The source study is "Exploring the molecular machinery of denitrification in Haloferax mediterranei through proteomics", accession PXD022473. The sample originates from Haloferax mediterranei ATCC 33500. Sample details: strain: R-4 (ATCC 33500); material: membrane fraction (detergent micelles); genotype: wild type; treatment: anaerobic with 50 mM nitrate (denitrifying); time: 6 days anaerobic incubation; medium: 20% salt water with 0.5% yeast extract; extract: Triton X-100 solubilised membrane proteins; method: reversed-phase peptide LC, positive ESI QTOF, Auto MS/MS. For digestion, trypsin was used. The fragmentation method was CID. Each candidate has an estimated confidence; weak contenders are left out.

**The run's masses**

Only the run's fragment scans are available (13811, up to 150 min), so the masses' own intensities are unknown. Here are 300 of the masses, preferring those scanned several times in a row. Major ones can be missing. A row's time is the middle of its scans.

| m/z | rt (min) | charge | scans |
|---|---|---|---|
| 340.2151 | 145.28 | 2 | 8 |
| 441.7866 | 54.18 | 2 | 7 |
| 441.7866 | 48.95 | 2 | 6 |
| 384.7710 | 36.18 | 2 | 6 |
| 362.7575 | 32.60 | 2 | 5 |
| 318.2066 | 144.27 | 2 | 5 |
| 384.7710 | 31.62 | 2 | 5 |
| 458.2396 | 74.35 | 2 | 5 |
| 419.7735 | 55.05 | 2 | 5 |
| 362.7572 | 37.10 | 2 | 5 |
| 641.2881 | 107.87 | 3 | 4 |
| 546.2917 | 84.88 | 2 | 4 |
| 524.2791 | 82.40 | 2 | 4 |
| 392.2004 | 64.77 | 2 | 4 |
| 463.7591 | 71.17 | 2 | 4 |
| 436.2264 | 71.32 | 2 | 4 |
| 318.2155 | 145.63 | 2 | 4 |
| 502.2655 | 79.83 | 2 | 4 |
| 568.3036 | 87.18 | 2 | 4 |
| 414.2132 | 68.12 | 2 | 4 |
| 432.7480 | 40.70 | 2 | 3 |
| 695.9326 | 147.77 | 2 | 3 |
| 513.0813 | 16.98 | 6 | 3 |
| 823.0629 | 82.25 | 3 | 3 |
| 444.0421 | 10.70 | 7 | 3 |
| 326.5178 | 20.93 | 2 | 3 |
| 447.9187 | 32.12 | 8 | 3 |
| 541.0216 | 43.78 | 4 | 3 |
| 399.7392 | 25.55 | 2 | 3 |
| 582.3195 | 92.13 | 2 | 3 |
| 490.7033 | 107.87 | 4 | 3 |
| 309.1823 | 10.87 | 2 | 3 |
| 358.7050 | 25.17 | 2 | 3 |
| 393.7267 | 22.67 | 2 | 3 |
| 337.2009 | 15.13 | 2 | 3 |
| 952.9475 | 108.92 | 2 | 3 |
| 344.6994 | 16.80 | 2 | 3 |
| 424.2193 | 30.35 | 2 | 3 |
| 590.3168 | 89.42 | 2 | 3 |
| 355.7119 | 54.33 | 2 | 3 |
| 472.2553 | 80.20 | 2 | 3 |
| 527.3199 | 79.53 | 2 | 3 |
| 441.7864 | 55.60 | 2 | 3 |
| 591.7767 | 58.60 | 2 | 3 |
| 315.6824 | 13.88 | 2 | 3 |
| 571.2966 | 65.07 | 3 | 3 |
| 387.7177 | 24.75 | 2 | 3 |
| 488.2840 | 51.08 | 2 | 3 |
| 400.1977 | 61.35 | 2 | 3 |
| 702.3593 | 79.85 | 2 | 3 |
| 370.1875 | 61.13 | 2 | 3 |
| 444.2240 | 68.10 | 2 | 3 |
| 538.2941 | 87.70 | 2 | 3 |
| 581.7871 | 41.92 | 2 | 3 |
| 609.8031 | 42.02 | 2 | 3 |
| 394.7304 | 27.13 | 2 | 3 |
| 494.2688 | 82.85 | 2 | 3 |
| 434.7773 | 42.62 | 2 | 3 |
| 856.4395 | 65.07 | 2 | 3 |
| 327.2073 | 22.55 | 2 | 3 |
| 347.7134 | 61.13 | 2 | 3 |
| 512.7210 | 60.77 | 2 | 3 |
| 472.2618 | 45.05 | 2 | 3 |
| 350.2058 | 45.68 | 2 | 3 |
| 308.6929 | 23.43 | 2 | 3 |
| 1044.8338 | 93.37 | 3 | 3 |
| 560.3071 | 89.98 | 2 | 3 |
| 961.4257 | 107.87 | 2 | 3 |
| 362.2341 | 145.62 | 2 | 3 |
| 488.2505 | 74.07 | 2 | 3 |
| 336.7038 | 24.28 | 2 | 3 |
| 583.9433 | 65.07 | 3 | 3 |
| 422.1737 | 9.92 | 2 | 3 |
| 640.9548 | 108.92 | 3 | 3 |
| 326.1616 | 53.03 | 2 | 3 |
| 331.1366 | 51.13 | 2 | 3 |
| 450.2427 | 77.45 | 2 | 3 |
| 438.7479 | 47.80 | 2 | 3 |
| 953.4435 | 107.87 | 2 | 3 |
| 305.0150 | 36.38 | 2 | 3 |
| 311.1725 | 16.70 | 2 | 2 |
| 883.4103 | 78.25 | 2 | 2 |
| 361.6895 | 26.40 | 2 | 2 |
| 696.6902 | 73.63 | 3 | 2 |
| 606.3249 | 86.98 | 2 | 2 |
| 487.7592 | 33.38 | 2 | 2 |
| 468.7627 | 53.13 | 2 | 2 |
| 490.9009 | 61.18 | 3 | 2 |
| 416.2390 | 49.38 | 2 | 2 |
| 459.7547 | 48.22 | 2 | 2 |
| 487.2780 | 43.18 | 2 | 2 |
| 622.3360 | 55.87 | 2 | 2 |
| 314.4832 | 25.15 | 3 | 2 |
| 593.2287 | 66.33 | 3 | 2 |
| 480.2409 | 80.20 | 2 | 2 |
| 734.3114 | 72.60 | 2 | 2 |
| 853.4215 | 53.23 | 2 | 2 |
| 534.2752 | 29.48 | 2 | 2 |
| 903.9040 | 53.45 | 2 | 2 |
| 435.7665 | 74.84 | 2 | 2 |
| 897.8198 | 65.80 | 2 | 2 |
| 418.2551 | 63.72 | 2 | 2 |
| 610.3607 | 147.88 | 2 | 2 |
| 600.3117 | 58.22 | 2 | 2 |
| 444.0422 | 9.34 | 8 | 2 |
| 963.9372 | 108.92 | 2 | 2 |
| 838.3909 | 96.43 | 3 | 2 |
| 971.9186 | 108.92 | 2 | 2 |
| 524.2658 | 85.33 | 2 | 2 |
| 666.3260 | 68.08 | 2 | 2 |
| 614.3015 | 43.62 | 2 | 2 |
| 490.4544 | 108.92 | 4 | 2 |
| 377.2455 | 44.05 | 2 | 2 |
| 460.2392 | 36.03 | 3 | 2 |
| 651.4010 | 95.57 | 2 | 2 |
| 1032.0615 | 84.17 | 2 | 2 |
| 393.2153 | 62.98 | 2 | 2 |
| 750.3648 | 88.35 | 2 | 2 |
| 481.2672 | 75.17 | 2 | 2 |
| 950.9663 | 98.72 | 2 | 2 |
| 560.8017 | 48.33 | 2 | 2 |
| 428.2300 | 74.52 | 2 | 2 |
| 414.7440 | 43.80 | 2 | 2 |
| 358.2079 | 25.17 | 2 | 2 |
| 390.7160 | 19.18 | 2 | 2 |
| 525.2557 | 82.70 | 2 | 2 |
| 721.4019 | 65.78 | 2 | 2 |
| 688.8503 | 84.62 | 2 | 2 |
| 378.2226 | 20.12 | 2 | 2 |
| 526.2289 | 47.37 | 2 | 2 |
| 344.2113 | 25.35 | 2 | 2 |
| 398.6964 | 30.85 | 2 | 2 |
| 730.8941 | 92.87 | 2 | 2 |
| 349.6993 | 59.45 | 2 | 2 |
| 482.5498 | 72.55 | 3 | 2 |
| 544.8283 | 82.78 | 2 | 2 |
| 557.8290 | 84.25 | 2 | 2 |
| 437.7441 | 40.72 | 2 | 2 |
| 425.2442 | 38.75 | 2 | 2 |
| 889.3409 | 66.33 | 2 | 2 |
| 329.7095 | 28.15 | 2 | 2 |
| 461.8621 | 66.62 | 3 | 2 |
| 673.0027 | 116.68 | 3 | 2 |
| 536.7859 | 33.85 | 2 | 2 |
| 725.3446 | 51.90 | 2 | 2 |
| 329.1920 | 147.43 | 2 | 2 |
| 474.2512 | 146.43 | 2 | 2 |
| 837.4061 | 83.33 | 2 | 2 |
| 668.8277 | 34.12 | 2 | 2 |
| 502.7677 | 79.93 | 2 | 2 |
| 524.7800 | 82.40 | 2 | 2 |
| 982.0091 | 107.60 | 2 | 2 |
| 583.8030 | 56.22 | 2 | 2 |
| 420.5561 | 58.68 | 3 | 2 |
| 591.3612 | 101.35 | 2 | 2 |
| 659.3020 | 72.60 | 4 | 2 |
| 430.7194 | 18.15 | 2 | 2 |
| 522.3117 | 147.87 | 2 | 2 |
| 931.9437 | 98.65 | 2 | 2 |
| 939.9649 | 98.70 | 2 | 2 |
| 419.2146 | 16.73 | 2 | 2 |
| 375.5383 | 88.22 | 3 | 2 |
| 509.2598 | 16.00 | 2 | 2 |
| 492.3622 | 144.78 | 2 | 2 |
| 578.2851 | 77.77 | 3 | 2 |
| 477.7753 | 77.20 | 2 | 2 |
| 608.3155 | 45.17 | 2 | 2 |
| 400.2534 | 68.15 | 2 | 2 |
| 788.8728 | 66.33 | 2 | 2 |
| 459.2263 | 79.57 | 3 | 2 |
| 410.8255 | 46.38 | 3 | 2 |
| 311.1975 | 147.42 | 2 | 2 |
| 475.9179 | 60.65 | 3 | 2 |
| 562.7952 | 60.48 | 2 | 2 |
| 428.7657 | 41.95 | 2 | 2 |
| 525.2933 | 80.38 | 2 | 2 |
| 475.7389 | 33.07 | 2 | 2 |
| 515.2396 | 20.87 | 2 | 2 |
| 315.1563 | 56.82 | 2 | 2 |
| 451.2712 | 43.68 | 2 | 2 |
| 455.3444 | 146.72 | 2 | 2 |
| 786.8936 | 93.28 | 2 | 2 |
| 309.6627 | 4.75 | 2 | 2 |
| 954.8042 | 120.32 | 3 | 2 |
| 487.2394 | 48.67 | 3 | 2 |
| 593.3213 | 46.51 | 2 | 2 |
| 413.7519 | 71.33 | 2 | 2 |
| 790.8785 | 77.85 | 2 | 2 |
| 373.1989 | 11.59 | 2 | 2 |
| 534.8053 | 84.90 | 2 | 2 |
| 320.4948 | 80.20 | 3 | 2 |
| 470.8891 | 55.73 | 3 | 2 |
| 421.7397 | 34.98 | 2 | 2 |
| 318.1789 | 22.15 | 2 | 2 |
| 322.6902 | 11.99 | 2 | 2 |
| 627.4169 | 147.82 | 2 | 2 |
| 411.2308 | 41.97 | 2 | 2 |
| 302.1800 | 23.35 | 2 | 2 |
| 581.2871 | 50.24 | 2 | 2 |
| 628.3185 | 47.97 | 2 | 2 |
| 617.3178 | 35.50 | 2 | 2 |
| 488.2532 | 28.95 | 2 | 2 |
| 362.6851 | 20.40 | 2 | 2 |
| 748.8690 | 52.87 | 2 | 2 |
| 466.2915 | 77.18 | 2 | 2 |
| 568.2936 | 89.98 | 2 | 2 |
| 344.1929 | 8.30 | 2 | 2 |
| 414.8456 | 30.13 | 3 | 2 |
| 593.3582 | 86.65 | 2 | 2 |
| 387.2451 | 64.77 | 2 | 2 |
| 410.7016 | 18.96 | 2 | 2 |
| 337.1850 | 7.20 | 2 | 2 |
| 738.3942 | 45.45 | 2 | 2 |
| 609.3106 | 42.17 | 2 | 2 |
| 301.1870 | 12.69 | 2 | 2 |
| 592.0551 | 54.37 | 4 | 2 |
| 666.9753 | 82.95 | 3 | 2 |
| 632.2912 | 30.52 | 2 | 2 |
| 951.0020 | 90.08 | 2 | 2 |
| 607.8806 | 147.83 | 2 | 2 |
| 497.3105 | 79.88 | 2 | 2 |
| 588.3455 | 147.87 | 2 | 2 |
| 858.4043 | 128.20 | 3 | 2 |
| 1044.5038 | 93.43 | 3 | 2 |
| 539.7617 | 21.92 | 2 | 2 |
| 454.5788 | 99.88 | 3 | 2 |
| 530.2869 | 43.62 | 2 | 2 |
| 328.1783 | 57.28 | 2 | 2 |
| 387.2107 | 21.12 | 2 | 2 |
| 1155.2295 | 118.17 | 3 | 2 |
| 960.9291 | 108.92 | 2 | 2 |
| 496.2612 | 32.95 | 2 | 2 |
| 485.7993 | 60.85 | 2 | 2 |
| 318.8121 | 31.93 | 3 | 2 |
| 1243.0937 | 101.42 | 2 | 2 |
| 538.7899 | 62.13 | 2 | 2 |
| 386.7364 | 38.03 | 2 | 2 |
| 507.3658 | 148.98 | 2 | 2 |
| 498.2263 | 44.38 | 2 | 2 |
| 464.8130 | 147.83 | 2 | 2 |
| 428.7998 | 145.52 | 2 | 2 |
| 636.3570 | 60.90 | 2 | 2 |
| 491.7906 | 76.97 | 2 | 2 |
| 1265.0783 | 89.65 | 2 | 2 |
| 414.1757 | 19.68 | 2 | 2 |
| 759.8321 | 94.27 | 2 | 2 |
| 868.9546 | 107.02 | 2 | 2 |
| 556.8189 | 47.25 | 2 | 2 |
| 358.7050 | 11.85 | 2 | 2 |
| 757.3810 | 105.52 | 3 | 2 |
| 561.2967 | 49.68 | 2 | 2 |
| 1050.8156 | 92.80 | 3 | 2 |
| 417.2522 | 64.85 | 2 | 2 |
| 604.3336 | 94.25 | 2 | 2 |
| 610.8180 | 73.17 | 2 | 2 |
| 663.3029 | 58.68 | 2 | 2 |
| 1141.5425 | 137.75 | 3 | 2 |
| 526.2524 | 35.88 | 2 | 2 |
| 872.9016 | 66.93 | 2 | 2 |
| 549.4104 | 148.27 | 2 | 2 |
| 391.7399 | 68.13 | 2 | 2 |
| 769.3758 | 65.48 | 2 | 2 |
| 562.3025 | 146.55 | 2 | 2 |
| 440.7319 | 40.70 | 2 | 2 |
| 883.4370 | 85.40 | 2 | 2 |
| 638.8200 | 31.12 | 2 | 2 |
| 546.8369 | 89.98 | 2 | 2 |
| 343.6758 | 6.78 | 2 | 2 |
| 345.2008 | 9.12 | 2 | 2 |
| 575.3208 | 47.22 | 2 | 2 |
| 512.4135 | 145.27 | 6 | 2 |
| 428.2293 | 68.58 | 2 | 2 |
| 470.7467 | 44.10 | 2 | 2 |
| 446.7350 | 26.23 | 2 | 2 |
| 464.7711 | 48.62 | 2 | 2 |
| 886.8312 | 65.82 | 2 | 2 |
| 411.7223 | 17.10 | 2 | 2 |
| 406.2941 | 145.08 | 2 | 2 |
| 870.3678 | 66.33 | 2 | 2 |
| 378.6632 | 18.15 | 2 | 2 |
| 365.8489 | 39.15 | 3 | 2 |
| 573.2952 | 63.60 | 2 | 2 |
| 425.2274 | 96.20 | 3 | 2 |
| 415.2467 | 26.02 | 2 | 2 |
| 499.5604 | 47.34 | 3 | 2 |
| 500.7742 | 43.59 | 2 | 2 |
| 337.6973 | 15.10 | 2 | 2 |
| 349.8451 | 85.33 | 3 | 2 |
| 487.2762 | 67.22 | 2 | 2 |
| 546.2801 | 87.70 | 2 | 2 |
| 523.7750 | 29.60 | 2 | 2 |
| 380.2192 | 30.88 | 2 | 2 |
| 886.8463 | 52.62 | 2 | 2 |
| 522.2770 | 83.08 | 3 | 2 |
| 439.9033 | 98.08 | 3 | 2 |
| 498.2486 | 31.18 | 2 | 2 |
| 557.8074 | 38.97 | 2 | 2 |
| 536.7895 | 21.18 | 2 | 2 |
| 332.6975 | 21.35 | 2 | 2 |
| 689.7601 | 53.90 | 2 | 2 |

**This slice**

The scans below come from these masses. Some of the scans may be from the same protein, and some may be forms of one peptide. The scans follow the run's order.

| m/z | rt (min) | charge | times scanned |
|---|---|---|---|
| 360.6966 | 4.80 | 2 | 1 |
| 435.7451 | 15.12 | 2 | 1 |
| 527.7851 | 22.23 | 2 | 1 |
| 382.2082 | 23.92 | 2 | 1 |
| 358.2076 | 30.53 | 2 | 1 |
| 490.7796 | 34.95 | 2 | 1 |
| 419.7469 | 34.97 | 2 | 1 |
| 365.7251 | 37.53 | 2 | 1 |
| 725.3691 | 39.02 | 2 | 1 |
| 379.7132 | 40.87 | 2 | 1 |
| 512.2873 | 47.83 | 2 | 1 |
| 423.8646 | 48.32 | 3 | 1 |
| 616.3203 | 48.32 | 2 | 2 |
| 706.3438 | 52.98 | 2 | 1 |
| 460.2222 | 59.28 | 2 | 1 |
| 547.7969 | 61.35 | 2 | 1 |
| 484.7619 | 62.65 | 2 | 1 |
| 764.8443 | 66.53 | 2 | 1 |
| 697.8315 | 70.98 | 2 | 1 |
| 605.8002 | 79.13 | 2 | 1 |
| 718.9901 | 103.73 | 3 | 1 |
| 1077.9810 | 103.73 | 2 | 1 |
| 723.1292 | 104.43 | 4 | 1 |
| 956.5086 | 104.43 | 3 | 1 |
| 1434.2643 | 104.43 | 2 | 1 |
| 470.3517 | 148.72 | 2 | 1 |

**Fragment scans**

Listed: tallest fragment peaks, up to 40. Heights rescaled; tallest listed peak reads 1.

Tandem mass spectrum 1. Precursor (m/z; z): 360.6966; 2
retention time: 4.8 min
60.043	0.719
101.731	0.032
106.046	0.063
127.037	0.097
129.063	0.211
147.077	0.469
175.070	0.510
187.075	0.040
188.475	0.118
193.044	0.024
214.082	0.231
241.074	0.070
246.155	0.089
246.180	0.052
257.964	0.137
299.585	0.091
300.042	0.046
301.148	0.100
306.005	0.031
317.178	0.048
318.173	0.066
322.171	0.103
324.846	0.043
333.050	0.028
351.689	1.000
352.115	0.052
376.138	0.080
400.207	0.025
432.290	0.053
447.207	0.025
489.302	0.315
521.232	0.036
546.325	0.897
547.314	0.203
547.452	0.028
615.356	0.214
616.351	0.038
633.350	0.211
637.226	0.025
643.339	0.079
Fragment assignments: 246.180: y2 +VK, 489.302: y5 +GSV, 546.325: y6 +G, 633.350: y7 +S, 317.178: y7^2, 175.070: b2 +SS, 376.138: b5 +GGS, 615.356: y7-H2O, 214.082: b3-H2O, 60.043: a1, 147.077: a2, 351.689: p-H2O^2, 301.148: int GGSV
Match: SSGGSVVK (high, 90%)

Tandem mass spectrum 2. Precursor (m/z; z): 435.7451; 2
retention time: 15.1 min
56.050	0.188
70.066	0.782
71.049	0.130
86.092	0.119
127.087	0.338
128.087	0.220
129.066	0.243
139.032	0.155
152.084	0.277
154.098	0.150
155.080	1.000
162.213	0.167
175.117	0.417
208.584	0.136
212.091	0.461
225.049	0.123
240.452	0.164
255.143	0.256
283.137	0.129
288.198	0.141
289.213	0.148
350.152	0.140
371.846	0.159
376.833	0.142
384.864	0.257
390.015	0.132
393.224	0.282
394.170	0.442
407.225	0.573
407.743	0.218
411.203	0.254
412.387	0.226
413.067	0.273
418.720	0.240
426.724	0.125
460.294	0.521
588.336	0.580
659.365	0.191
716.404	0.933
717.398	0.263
Fragment assignments: 175.117: y1 +R, 288.198: y2 +I, 460.294: y4 +AT, 588.336: y5 +Q, 659.365: y6 +A, 716.404: y7 +G, 407.225: y8^2 +P, 155.080: b2 +GP, 283.137: b4 +GA, 411.203: b5 +Q, 394.170: b5-NH3, 127.087: a2, 255.143: a4, 129.066: int GA, 70.066: immonium P
Match: GPGAQATIR (high, 90%)

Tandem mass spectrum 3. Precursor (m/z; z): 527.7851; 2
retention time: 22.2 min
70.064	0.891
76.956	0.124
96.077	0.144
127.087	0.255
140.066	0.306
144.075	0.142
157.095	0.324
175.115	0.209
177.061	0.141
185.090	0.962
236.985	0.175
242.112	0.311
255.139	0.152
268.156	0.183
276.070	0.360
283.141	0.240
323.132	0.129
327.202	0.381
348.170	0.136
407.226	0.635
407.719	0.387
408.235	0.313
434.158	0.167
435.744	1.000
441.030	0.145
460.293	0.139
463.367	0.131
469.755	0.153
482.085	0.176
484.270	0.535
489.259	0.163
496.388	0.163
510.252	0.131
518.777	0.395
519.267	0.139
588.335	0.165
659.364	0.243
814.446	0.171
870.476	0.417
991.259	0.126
Relative to scan 2, the neutral mass is about 184.08 Da heavier. Shared peaks include scan 2's y4, y5 and y8^2.
Fragment assignments: 460.293: y4, 588.335: y5 +Q, 407.226: y8^2 +PGA, 870.476: y9 +G, 435.744: y9^2, 484.270: y10^2 +P, 185.090: b2 +SP, 242.112: b3 +G, 157.095: a2, 518.777: p-H2O^2, 519.267: p-NH3^2, 283.141: int GPGA, 70.064: immonium P
Match: SPGPGAQATIR (very high, 99%)

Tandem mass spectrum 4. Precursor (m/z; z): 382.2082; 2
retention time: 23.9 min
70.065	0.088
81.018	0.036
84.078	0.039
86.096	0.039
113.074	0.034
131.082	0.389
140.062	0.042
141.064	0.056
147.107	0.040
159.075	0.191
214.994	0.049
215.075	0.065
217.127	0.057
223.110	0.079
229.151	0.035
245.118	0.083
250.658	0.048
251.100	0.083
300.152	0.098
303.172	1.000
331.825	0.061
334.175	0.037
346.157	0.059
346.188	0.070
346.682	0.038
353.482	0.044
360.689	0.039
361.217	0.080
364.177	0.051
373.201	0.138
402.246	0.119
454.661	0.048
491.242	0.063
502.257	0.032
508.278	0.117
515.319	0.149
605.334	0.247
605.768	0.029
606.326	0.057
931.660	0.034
Fragment assignments: 361.217: y3 +VSR, 508.278: y4 +F, 605.334: y5 +P, 303.172: y5^2, 346.682: y6^2 +S, 159.075: b2 +AS, 502.257: b5 +PFV, 245.118: y2-NH3, 141.064: b2-H2O, 131.082: a2, 373.201: p-H2O^2, 334.175: int FVS, 70.065: immonium P
Match: ASPFVSR (high, 90%)

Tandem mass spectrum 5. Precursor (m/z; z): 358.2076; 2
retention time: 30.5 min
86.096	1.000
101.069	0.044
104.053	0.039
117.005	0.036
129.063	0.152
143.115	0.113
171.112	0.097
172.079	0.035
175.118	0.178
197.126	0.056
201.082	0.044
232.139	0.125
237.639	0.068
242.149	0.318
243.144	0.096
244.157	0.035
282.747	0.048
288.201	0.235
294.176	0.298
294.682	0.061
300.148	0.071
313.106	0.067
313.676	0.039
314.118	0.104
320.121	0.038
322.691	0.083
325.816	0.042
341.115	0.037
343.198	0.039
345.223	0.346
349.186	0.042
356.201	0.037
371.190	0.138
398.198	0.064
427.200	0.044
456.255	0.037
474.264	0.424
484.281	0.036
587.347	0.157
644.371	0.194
Fragment assignments: 175.118: y1 +R, 232.139: y2 +G, 345.223: y3 +I, 474.264: y4 +E, 237.639: y4^2, 587.347: y5 +L, 294.176: y5^2, 644.371: y6 +G, 322.691: y6^2, 129.063: b2 +AG, 242.149: b3 +L, 371.190: b4 +E, 484.281: b5 +I, 456.255: y4-H2O, 101.069: a2, 343.198: a4, 171.112: int GL, 86.096: immonium L/I
Match: AGLEIGR (very high, 99%)

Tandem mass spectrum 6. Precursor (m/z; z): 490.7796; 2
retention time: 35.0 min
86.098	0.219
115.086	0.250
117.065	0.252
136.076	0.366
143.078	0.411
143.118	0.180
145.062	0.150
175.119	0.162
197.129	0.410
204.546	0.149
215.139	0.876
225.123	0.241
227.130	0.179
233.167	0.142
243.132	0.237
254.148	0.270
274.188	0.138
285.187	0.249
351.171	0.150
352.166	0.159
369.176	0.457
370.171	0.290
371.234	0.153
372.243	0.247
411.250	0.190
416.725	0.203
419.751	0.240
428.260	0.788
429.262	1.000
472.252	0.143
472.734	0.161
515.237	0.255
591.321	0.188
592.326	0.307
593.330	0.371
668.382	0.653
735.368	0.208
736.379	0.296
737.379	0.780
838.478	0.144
Fragment assignments: 175.119: y1 +R, 274.188: y2 +V, 411.250: y3 +H, 668.382: y6 +SGL, 838.478: y8 +GI, 419.751: y8^2, 115.086: a2, 86.098: immonium L/I
Match: AAGISGLHVR (high, 90%)

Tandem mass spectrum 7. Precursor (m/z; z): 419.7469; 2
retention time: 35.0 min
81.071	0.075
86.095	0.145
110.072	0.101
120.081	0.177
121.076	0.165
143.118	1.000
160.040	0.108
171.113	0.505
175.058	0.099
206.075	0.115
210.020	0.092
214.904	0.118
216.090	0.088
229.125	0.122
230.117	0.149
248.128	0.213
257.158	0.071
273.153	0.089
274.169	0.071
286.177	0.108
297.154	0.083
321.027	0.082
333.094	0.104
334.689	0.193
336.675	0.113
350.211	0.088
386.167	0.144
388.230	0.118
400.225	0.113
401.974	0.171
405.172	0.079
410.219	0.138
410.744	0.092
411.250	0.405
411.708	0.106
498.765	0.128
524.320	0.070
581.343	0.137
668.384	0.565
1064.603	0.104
Fragment assignments: 411.250: y3 +HVR, 524.320: y4 +L, 581.343: y5 +G, 668.384: y6 +S, 171.113: b2 +GI, 257.158: y2-NH3, 297.154: b4-H2O, 143.118: a2, 410.744: p-H2O^2, 86.095: immonium L/I, 110.072: immonium H
Match: GISGLHVR (very high, 98%)

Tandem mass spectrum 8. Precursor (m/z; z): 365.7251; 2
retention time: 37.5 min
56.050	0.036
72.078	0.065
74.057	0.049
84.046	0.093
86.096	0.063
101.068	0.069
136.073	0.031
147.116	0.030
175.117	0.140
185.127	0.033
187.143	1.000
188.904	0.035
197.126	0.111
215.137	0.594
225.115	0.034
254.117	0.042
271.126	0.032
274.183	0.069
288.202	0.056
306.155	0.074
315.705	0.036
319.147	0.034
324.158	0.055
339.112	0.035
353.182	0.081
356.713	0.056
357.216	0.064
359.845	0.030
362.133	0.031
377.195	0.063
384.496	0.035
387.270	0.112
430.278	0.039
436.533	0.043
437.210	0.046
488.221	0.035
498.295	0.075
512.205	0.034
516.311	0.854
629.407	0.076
Fragment assignments: 516.311: y5, 629.407: y6 +I, 215.137: b2 +TI, 197.126: b2-H2O, 187.143: a2, 357.216: p-NH3^2, 72.078: immonium V, 86.096: immonium L/I
Match: TIVGVNK (low, 50%)

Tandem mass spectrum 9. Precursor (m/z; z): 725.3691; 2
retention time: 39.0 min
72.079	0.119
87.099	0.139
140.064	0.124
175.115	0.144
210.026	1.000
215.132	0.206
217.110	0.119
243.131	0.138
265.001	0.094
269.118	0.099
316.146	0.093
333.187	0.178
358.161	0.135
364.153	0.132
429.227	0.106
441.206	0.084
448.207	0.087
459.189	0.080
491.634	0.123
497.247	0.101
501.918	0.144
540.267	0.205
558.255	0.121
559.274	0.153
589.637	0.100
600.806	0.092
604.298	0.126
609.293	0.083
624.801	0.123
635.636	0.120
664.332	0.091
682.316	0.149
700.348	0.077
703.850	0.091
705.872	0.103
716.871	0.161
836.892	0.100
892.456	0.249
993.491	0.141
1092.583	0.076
Fragment assignments: 175.115: y1 +R, 333.187: y3 +GT, 448.207: y4 +D, 682.316: y6 +PH, 892.456: y8 +PI, 993.491: y9 +T, 497.247: y9^2, 1092.583: y10 +V, 604.298: y11^2 +D, 243.131: b2 +IE, 358.161: b3 +D, 559.274: b10^2, 540.267: b5-H2O, 215.132: a2, 716.871: p-NH3^2, 316.146: int DVT, 72.079: immonium V
Match: IEDVTPIPHDGTR (very high, 99%)

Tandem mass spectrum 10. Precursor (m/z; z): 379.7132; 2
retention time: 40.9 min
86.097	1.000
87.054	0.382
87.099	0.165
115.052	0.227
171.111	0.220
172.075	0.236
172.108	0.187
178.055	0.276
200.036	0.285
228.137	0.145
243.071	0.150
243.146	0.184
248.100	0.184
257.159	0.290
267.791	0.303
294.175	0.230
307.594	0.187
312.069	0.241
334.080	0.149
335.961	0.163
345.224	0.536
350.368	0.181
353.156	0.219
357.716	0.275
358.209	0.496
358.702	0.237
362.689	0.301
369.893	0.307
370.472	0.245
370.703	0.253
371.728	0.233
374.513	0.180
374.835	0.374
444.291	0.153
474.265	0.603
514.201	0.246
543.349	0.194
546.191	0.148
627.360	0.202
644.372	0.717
Against scan 5, this peptide measures about 43.01 Da heavier. Recurring here: that scan's y3, y4, y5^2 and y6. Moved by the same mass: scan 5's b2 to 172.075.
Fragment assignments: 345.224: y3 +IGR, 474.265: y4 +E, 294.175: y5^2 +L, 644.372: y6 +G, 115.052: b1 +(carb)-A, 172.075: b2 +G, 87.054: a1, 257.159: a3, 370.703: p-H2O^2, 86.097: immonium L/I, 87.099: immonium L/I+i
Match: (carb)-AGLEIGR (moderate, 80%)

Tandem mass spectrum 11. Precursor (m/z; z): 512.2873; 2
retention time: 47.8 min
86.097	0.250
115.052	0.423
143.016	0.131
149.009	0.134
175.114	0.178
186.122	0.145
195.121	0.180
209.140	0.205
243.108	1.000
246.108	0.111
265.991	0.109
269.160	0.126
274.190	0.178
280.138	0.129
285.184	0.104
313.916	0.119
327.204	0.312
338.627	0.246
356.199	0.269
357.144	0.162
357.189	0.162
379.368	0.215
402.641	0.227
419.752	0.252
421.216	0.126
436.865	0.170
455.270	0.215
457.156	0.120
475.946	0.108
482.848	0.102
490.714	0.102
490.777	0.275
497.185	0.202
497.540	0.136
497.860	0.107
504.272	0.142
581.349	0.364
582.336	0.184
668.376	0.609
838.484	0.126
Against scan 6, this peptide measures about 43.02 Da heavier. Recurring here: scan 6's y2, y6, y8 and y8^2.
Fragment assignments: 274.190: y2 +VR, 581.349: y5 +GLH, 668.376: y6 +S, 838.484: y8 +GI, 419.752: y8^2, 455.270: y9^2 +A, 115.052: b1 +(carb)-A, 243.108: b3 +AG, 356.199: b4 +I, 86.097: immonium L/I
Match: (carb)-AAGISGLHVR (high, 90%)

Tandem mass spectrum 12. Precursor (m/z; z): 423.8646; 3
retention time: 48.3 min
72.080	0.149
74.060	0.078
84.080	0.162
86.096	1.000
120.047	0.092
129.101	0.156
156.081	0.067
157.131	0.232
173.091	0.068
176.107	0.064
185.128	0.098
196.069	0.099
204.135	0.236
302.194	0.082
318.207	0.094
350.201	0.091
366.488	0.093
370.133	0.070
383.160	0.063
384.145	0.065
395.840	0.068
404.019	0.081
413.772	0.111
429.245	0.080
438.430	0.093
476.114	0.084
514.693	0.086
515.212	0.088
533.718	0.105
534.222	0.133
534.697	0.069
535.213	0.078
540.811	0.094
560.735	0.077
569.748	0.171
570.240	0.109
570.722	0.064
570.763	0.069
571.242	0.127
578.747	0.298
Fragment assignments: no ion series assigned
Match: no reliable match

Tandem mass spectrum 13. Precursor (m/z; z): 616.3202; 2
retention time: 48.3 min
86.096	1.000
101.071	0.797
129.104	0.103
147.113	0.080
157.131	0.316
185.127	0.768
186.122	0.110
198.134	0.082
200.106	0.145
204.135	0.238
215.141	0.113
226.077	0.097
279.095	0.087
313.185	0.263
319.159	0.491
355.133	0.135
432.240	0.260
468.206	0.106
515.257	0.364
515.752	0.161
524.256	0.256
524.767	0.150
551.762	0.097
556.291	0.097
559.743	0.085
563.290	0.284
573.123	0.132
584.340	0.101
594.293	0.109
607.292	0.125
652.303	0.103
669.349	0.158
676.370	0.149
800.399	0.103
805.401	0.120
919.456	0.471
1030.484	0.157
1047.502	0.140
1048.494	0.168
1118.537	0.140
Fragment assignments: 147.113: y1 +K, 204.135: y2 +G, 319.159: y3 +D, 432.240: y4 +L, 563.290: y5 +M, 676.370: y6 +L, 805.401: y7 +E, 919.456: y8 +N, 1047.502: y9 +Q, 524.256: y9^2, 1118.537: y10 +A, 185.127: b2 +LA, 313.185: b3 +Q, 669.349: b6 +NEL, 800.399: b7 +M, 186.122: y2-H2O, 1030.484: y9-NH3, 515.257: y9-H2O^2, 515.752: y9-NH3^2, 157.131: a2, 86.096: immonium L/I, 101.071: immonium Q
Match: LAQNELMLDGK (very high, 99%)

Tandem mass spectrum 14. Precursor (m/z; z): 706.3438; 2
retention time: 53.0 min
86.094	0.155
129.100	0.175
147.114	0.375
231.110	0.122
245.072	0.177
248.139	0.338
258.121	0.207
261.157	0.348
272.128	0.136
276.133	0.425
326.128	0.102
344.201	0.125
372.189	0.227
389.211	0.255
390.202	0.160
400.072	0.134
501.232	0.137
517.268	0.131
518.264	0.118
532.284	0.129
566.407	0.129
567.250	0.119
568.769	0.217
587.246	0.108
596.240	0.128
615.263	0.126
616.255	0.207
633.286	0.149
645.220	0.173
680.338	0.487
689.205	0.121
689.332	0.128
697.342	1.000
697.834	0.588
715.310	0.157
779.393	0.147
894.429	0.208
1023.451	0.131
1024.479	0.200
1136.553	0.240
Fragment assignments: 147.114: y1 +K, 261.157: y2 +N, 517.268: y4 +QQ, 680.338: y5 +Y, 779.393: y6 +V, 390.202: y6^2, 894.429: y7 +D, 1136.553: y9 +LE, 276.133: b2 +QF, 389.211: b3 +L, 518.264: b4 +E, 633.286: b5 +D, 129.100: y1-H2O, 258.121: b2-H2O, 372.189: b3-NH3, 501.232: b4-NH3, 616.255: b5-NH3, 248.139: a2, 697.342: p-H2O^2, 697.834: p-NH3^2, 86.094: immonium L/I
Match: QFLEDVYQQNK (very high, 99%)

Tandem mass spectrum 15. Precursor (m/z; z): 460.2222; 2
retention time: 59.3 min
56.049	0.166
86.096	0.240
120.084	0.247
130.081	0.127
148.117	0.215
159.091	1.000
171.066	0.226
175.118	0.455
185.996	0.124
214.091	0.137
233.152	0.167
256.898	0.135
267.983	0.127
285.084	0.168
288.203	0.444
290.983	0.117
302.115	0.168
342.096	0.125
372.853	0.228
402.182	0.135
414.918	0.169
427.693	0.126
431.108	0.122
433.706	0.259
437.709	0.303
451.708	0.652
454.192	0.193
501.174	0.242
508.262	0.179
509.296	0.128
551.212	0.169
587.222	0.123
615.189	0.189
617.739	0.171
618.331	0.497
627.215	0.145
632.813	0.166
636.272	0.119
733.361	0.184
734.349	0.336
Fragment assignments: 175.118: y1 +R, 288.203: y2 +L, 618.331: y5 +GSW, 733.361: y6 +D, 302.115: b2 +WD, 451.708: p-NH3^2, 86.096: immonium L/I, 159.091: immonium W
Match: WDGSWLR (high, 95%)

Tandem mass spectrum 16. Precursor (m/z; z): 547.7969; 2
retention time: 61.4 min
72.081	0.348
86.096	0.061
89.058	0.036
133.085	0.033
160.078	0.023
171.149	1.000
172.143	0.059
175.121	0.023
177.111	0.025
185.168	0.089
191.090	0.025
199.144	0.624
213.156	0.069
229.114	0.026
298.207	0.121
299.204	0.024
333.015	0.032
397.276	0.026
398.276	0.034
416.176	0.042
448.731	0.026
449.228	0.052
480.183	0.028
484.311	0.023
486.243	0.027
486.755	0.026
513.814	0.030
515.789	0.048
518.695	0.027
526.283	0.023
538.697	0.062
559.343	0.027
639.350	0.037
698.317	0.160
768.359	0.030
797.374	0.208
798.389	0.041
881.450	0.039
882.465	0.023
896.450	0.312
Fragment assignments: 698.317: y5, 797.374: y6 +V, 896.450: y7 +V, 448.731: y7^2, 199.144: b2 +VV, 298.207: b3 +V, 397.276: b4 +V, 484.311: b5 +S, 171.149: a2, 72.081: immonium V
Match: VVVVSDYWK (high, 95%)

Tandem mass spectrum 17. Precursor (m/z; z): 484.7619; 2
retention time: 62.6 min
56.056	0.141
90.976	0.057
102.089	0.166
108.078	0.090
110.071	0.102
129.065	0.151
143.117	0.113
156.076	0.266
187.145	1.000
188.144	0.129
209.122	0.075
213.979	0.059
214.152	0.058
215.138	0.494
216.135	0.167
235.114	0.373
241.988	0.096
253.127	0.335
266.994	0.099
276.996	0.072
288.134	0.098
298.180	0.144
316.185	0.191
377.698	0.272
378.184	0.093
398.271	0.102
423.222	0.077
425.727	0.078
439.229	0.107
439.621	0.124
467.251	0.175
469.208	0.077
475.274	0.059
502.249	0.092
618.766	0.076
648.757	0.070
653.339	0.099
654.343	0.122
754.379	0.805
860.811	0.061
Fragment assignments: 156.076: y1 +H, 253.127: y2 +P, 467.251: y4 +LT, 653.339: y5 +W, 754.379: y6 +T, 377.698: y6^2, 215.138: b2 +TI, 316.185: b3 +T, 298.180: b3-H2O, 187.145: a2, 288.134: int TW, 110.071: immonium H
Match: TITWLTPH (high, 90%)

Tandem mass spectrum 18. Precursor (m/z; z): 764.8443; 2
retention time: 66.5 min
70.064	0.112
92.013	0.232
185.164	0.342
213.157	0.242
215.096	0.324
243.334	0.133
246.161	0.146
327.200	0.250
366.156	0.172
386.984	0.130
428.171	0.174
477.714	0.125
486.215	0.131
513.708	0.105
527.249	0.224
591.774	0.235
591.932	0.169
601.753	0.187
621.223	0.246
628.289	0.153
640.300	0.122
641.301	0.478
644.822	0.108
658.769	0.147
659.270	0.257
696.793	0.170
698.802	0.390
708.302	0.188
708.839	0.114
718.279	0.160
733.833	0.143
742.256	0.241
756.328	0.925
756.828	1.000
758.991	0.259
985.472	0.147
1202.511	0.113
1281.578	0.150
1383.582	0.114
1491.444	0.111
Fragment assignments: no ion series assigned
Match: no reliable match

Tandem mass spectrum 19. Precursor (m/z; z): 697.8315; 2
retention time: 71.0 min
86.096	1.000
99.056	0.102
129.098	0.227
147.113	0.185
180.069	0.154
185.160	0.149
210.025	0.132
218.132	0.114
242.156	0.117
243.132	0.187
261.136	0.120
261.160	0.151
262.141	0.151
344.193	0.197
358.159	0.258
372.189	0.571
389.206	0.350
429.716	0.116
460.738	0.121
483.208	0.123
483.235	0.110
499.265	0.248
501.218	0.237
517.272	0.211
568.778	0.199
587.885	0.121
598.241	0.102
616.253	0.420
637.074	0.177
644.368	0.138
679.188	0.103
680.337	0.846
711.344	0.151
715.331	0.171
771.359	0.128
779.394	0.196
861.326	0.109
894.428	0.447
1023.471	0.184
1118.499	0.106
Against scan 14, the neutral mass is about 17.02 Da lighter. Recurring here: scan 14's y1, y2, y4, y5, y6 and y7. Moved by the same mass: that scan's b3 to 372.189, b5 to 616.253.
Fragment assignments: 147.113: y1 +K, 261.160: y2 +N, 517.272: y4 +QQ, 680.337: y5 +Y, 779.394: y6 +V, 894.428: y7 +D, 1023.471: y8 +E, 568.778: y9^2 +L, 372.189: b3 +(pyro)-QFL, 616.253: b5 +ED, 715.331: b6 +V, 598.241: b5-H2O, 344.193: a3, 243.132: int LE, 358.159: int LED, 86.096: immonium L/I
Match: (pyro)-QFLEDVYQQNK (very high, 99%)

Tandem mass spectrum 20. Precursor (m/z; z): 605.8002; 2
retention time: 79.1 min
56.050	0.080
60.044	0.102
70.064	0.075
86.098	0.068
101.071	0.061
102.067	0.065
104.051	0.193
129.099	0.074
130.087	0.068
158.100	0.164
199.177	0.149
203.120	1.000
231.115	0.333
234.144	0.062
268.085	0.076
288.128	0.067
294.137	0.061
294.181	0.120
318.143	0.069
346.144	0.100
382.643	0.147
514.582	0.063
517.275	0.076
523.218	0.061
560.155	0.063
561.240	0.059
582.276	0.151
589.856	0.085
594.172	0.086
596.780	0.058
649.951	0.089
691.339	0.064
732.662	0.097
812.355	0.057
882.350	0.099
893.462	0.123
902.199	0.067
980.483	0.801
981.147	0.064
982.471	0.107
Fragment assignments: 294.181: y2 +FK, 893.462: y7, 980.483: y8 +S, 231.115: b2 +MV, 318.143: b3 +S, 561.240: b5 +GW, 130.087: y1-NH3, 203.120: a2, 60.044: immonium S, 86.098: immonium L/I, 101.071: immonium Q, 104.051: immonium M
Match: MVSGWDQIFK (high, 90%)

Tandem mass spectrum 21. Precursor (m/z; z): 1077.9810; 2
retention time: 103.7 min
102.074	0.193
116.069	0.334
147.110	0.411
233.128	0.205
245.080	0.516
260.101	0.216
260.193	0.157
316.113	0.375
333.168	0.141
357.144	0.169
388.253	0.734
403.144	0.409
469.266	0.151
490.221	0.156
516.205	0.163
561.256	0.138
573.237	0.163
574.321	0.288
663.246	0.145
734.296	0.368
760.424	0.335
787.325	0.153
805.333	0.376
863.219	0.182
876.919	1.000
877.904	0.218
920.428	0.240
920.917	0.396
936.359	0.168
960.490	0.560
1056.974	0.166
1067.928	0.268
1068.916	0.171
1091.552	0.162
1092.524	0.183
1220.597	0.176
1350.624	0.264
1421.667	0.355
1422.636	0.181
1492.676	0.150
Fragment assignments: 147.110: y1 +K, 260.193: y2 +I, 388.253: y3 +Q, 574.321: y5 +AD, 760.424: y7 +SV, 960.490: y9 +AE, 1091.552: y10 +M, 1350.624: y12 +MQ, 1421.667: y13 +A, 1492.676: y14 +A, 876.919: y16^2 +PY, 920.428: y17^2 +S, 245.080: b2 +DE, 316.113: b3 +A, 403.144: b4 +S, 663.246: b6 +PY, 734.296: b7 +A, 805.333: b8 +A, 936.359: b9 +M, 787.325: b8-H2O
Match: DEASPYAAMQMAESVADQIK (very high, 99%)

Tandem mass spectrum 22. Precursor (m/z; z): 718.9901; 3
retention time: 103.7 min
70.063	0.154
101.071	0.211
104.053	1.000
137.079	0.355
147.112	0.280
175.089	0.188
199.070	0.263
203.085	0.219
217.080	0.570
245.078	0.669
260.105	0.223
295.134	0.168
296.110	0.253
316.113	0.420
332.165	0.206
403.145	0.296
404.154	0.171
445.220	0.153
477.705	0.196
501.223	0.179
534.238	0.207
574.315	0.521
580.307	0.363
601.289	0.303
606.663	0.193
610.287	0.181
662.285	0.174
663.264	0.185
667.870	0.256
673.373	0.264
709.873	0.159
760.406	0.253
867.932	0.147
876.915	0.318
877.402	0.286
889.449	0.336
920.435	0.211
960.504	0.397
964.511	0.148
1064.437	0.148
Same neutral mass as scan 21, in a different charge state and at about the same time. Shared peaks include scan 21's b2, b3, b4, y1, y5, y9, y16^2 and y17^2.
Fragment assignments: 147.112: y1 +K, 574.315: y5, 760.406: y7 +SV, 889.449: y8 +E, 960.504: y9 +A, 876.915: y16^2, 920.435: y17^2 +S, 245.078: b2 +DE, 316.113: b3 +A, 403.145: b4 +S, 663.264: b6 +PY, 1064.437: b10, 601.289: y11-H2O^2, 217.080: a2, 175.089: int AM-CO, 203.085: int AM, 260.105: int MQ, 534.238: int PYAAM, 70.063: immonium P, 101.071: immonium Q, 104.053: immonium M
Match: DEASPYAAMQMAESVADQIK (very high, 99%)

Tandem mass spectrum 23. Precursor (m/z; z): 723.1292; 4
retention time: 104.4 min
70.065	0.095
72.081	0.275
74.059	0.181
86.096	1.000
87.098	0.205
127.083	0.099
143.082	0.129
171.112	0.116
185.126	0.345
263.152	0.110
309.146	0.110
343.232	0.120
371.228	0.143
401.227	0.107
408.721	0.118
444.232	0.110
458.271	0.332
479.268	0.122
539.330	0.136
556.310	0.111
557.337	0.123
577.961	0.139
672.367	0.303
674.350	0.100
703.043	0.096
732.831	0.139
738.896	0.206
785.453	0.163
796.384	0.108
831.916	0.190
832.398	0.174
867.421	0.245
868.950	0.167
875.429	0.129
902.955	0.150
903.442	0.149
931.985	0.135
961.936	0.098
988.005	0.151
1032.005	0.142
Fragment assignments: 458.271: y4, 557.337: y5 +V, 672.367: y6 +D, 785.453: y7 +I, 479.268: y9^2 +AT, 738.896: y14^2, 831.916: y16^2 +AD, 867.421: y17^2 +A, 902.955: y18^2 +A, 988.005: y20^2 +GL, 185.126: b2 +LA, 371.228: b4 +SV, 539.330: y5-H2O, 343.232: a4, 143.082: int AA, 171.112: int GI, 70.065: immonium P, 72.081: immonium V, 74.059: immonium T, 86.096: immonium L/I
Match: LASVGITSVSGLAAADPSEIAATIDVPVSR and a sodium ion in place of a proton (+21.982 Da), position not fixed by the fragments (low, 40%)

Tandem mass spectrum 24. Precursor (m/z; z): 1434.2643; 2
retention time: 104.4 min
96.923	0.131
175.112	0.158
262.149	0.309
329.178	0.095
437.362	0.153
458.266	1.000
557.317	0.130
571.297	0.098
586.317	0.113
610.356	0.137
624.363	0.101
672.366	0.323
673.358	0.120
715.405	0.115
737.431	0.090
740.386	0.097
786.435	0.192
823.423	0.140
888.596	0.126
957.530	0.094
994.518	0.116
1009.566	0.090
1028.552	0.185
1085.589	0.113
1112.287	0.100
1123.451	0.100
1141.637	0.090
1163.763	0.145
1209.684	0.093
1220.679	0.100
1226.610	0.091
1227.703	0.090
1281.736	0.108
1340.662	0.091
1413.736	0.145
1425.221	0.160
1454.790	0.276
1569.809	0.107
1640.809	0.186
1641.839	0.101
Fragment assignments: 262.149: y2 +SR, 458.266: y4 +PV, 672.366: y6 +DV, 957.530: y9 +ATI, 1028.552: y10 +A, 1141.637: y11 +I, 1454.790: y14 +PSE, 1569.809: y15 +D, 1640.809: y16 +A, 1227.703: b14, 1413.736: b16 +AD, 624.363: b7-H2O, 1209.684: b14-H2O, 329.178: int SGLA
Match: LASVGITSVSGLAAADPSEIAATIDVPVSR (high, 90%)

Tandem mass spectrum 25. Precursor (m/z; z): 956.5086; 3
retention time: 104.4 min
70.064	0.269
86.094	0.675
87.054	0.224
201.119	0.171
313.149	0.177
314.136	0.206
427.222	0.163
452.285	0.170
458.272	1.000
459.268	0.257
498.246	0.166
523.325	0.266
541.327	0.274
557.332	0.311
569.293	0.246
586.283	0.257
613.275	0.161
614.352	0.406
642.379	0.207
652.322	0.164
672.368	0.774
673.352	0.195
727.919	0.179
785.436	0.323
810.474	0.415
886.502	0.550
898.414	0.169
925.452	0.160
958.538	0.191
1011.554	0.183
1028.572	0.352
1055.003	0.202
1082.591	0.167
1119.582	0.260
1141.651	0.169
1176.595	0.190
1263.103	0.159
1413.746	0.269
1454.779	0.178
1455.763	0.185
Same neutral mass as scan 24, in a different charge state and at about the same time. Recurring here: that scan's b16, y4, y6, y10, y11 and y14.
Fragment assignments: 458.272: y4, 557.332: y5 +V, 672.368: y6 +D, 785.436: y7 +I, 886.502: y8 +T, 1028.572: y10 +AA, 1141.651: y11 +I, 1454.779: y14 +PSE, 541.327: b6, 642.379: b7 +T, 1413.746: b16, 1011.554: y10-NH3, 523.325: b6-H2O, 810.474: b9-H2O, 314.136: int PSE, 569.293: int PSEIAA, 70.064: immonium P, 86.094: immonium L/I
Match: LASVGITSVSGLAAADPSEIAATIDVPVSR (high, 90%)

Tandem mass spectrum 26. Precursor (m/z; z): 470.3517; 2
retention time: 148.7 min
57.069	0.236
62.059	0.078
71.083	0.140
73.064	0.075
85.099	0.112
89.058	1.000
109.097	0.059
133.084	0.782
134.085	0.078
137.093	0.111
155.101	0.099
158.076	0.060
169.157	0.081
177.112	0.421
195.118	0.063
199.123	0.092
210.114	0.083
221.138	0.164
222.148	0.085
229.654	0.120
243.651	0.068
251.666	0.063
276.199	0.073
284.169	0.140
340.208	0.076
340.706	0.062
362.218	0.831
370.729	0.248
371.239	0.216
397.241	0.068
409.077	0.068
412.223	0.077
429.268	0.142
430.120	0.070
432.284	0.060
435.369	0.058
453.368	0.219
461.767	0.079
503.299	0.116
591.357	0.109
Fragment assignments: no ion series assigned
Match: no reliable match

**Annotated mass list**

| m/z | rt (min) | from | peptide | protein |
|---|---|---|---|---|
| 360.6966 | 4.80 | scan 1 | SSGGSVVK | rps11P |
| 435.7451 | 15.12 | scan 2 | GPGAQATIR | rps11P |
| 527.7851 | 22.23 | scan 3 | SPGPGAQATIR | rps11P |
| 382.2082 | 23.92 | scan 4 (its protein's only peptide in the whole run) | ASPFVSR | dppC (rests on one peptide) |
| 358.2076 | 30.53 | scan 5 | AGLEIGR | rps11P |
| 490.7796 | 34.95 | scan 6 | AAGISGLHVR | rps11P |
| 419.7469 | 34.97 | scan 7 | GISGLHVR | rps11P |
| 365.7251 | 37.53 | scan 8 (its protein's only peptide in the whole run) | TIVGVNK (uncertain) | sbm, if the peptide is right (rests on one peptide) |
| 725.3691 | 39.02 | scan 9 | IEDVTPIPHDGTR | rps11P |
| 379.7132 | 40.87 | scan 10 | (carb)-AGLEIGR (uncertain) | rps11P, if the peptide is right |
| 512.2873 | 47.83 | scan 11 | (carb)-AAGISGLHVR | rps11P |
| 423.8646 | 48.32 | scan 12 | unknown | - |
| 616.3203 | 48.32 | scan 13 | LAQNELMLDGK | phaC |
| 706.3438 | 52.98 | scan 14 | QFLEDVYQQNK | phaC |
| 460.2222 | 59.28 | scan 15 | WDGSWLR | norB |
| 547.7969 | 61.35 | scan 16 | VVVVSDYWK | Glycosyltransferase (A0A4P8P058) |
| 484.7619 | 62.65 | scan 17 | TITWLTPH | Glycosyltransferase (A0A4P8P058) |
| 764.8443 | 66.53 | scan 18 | unknown | - |
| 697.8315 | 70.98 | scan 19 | (pyro)-QFLEDVYQQNK | phaC |
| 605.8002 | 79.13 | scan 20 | MVSGWDQIFK | Glycosyltransferase (A0A4P8P058) |
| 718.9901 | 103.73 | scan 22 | DEASPYAAMQMAESVADQIK | rps11P |
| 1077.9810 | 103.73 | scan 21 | DEASPYAAMQMAESVADQIK | rps11P |
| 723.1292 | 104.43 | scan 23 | LASVGITSVSGLAAADPSEIAATIDVPVSR + a sodium ion in place of a proton (+21.982 Da) (site open) (only a guess) | phaC, if the peptide is right |
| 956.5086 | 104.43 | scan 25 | LASVGITSVSGLAAADPSEIAATIDVPVSR | phaC |
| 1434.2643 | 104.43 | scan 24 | LASVGITSVSGLAAADPSEIAATIDVPVSR | phaC |
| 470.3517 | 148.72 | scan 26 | unknown | - |

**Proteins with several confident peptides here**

- Scans 1, 2, 3, 5, 6, 7, 9, 11, 21 and 22: 8 peptides of Small ribosomal subunit protein uS11 (rps11P, I3R8A7). These scans cover residues 38-45, 49-78, 89-99 and 104-123 of its 130 residues. Scan 10 may belong here too.
- Scans 13, 14, 19, 24 and 25: 3 peptides of Poly(3-hydroxyalkanoate) polymerase subunit PhaC (phaC, I3R9Z4). These scans cover residues 265-286 and 450-479 of its 492 residues. Scan 23 may belong here too.
- Scans 16, 17 and 20: 3 peptides of Glycosyltransferase (E6P09_00945, A0A4P8P058). These scans cover residues 9-16, 130-138 and 320-329 of its 332 residues.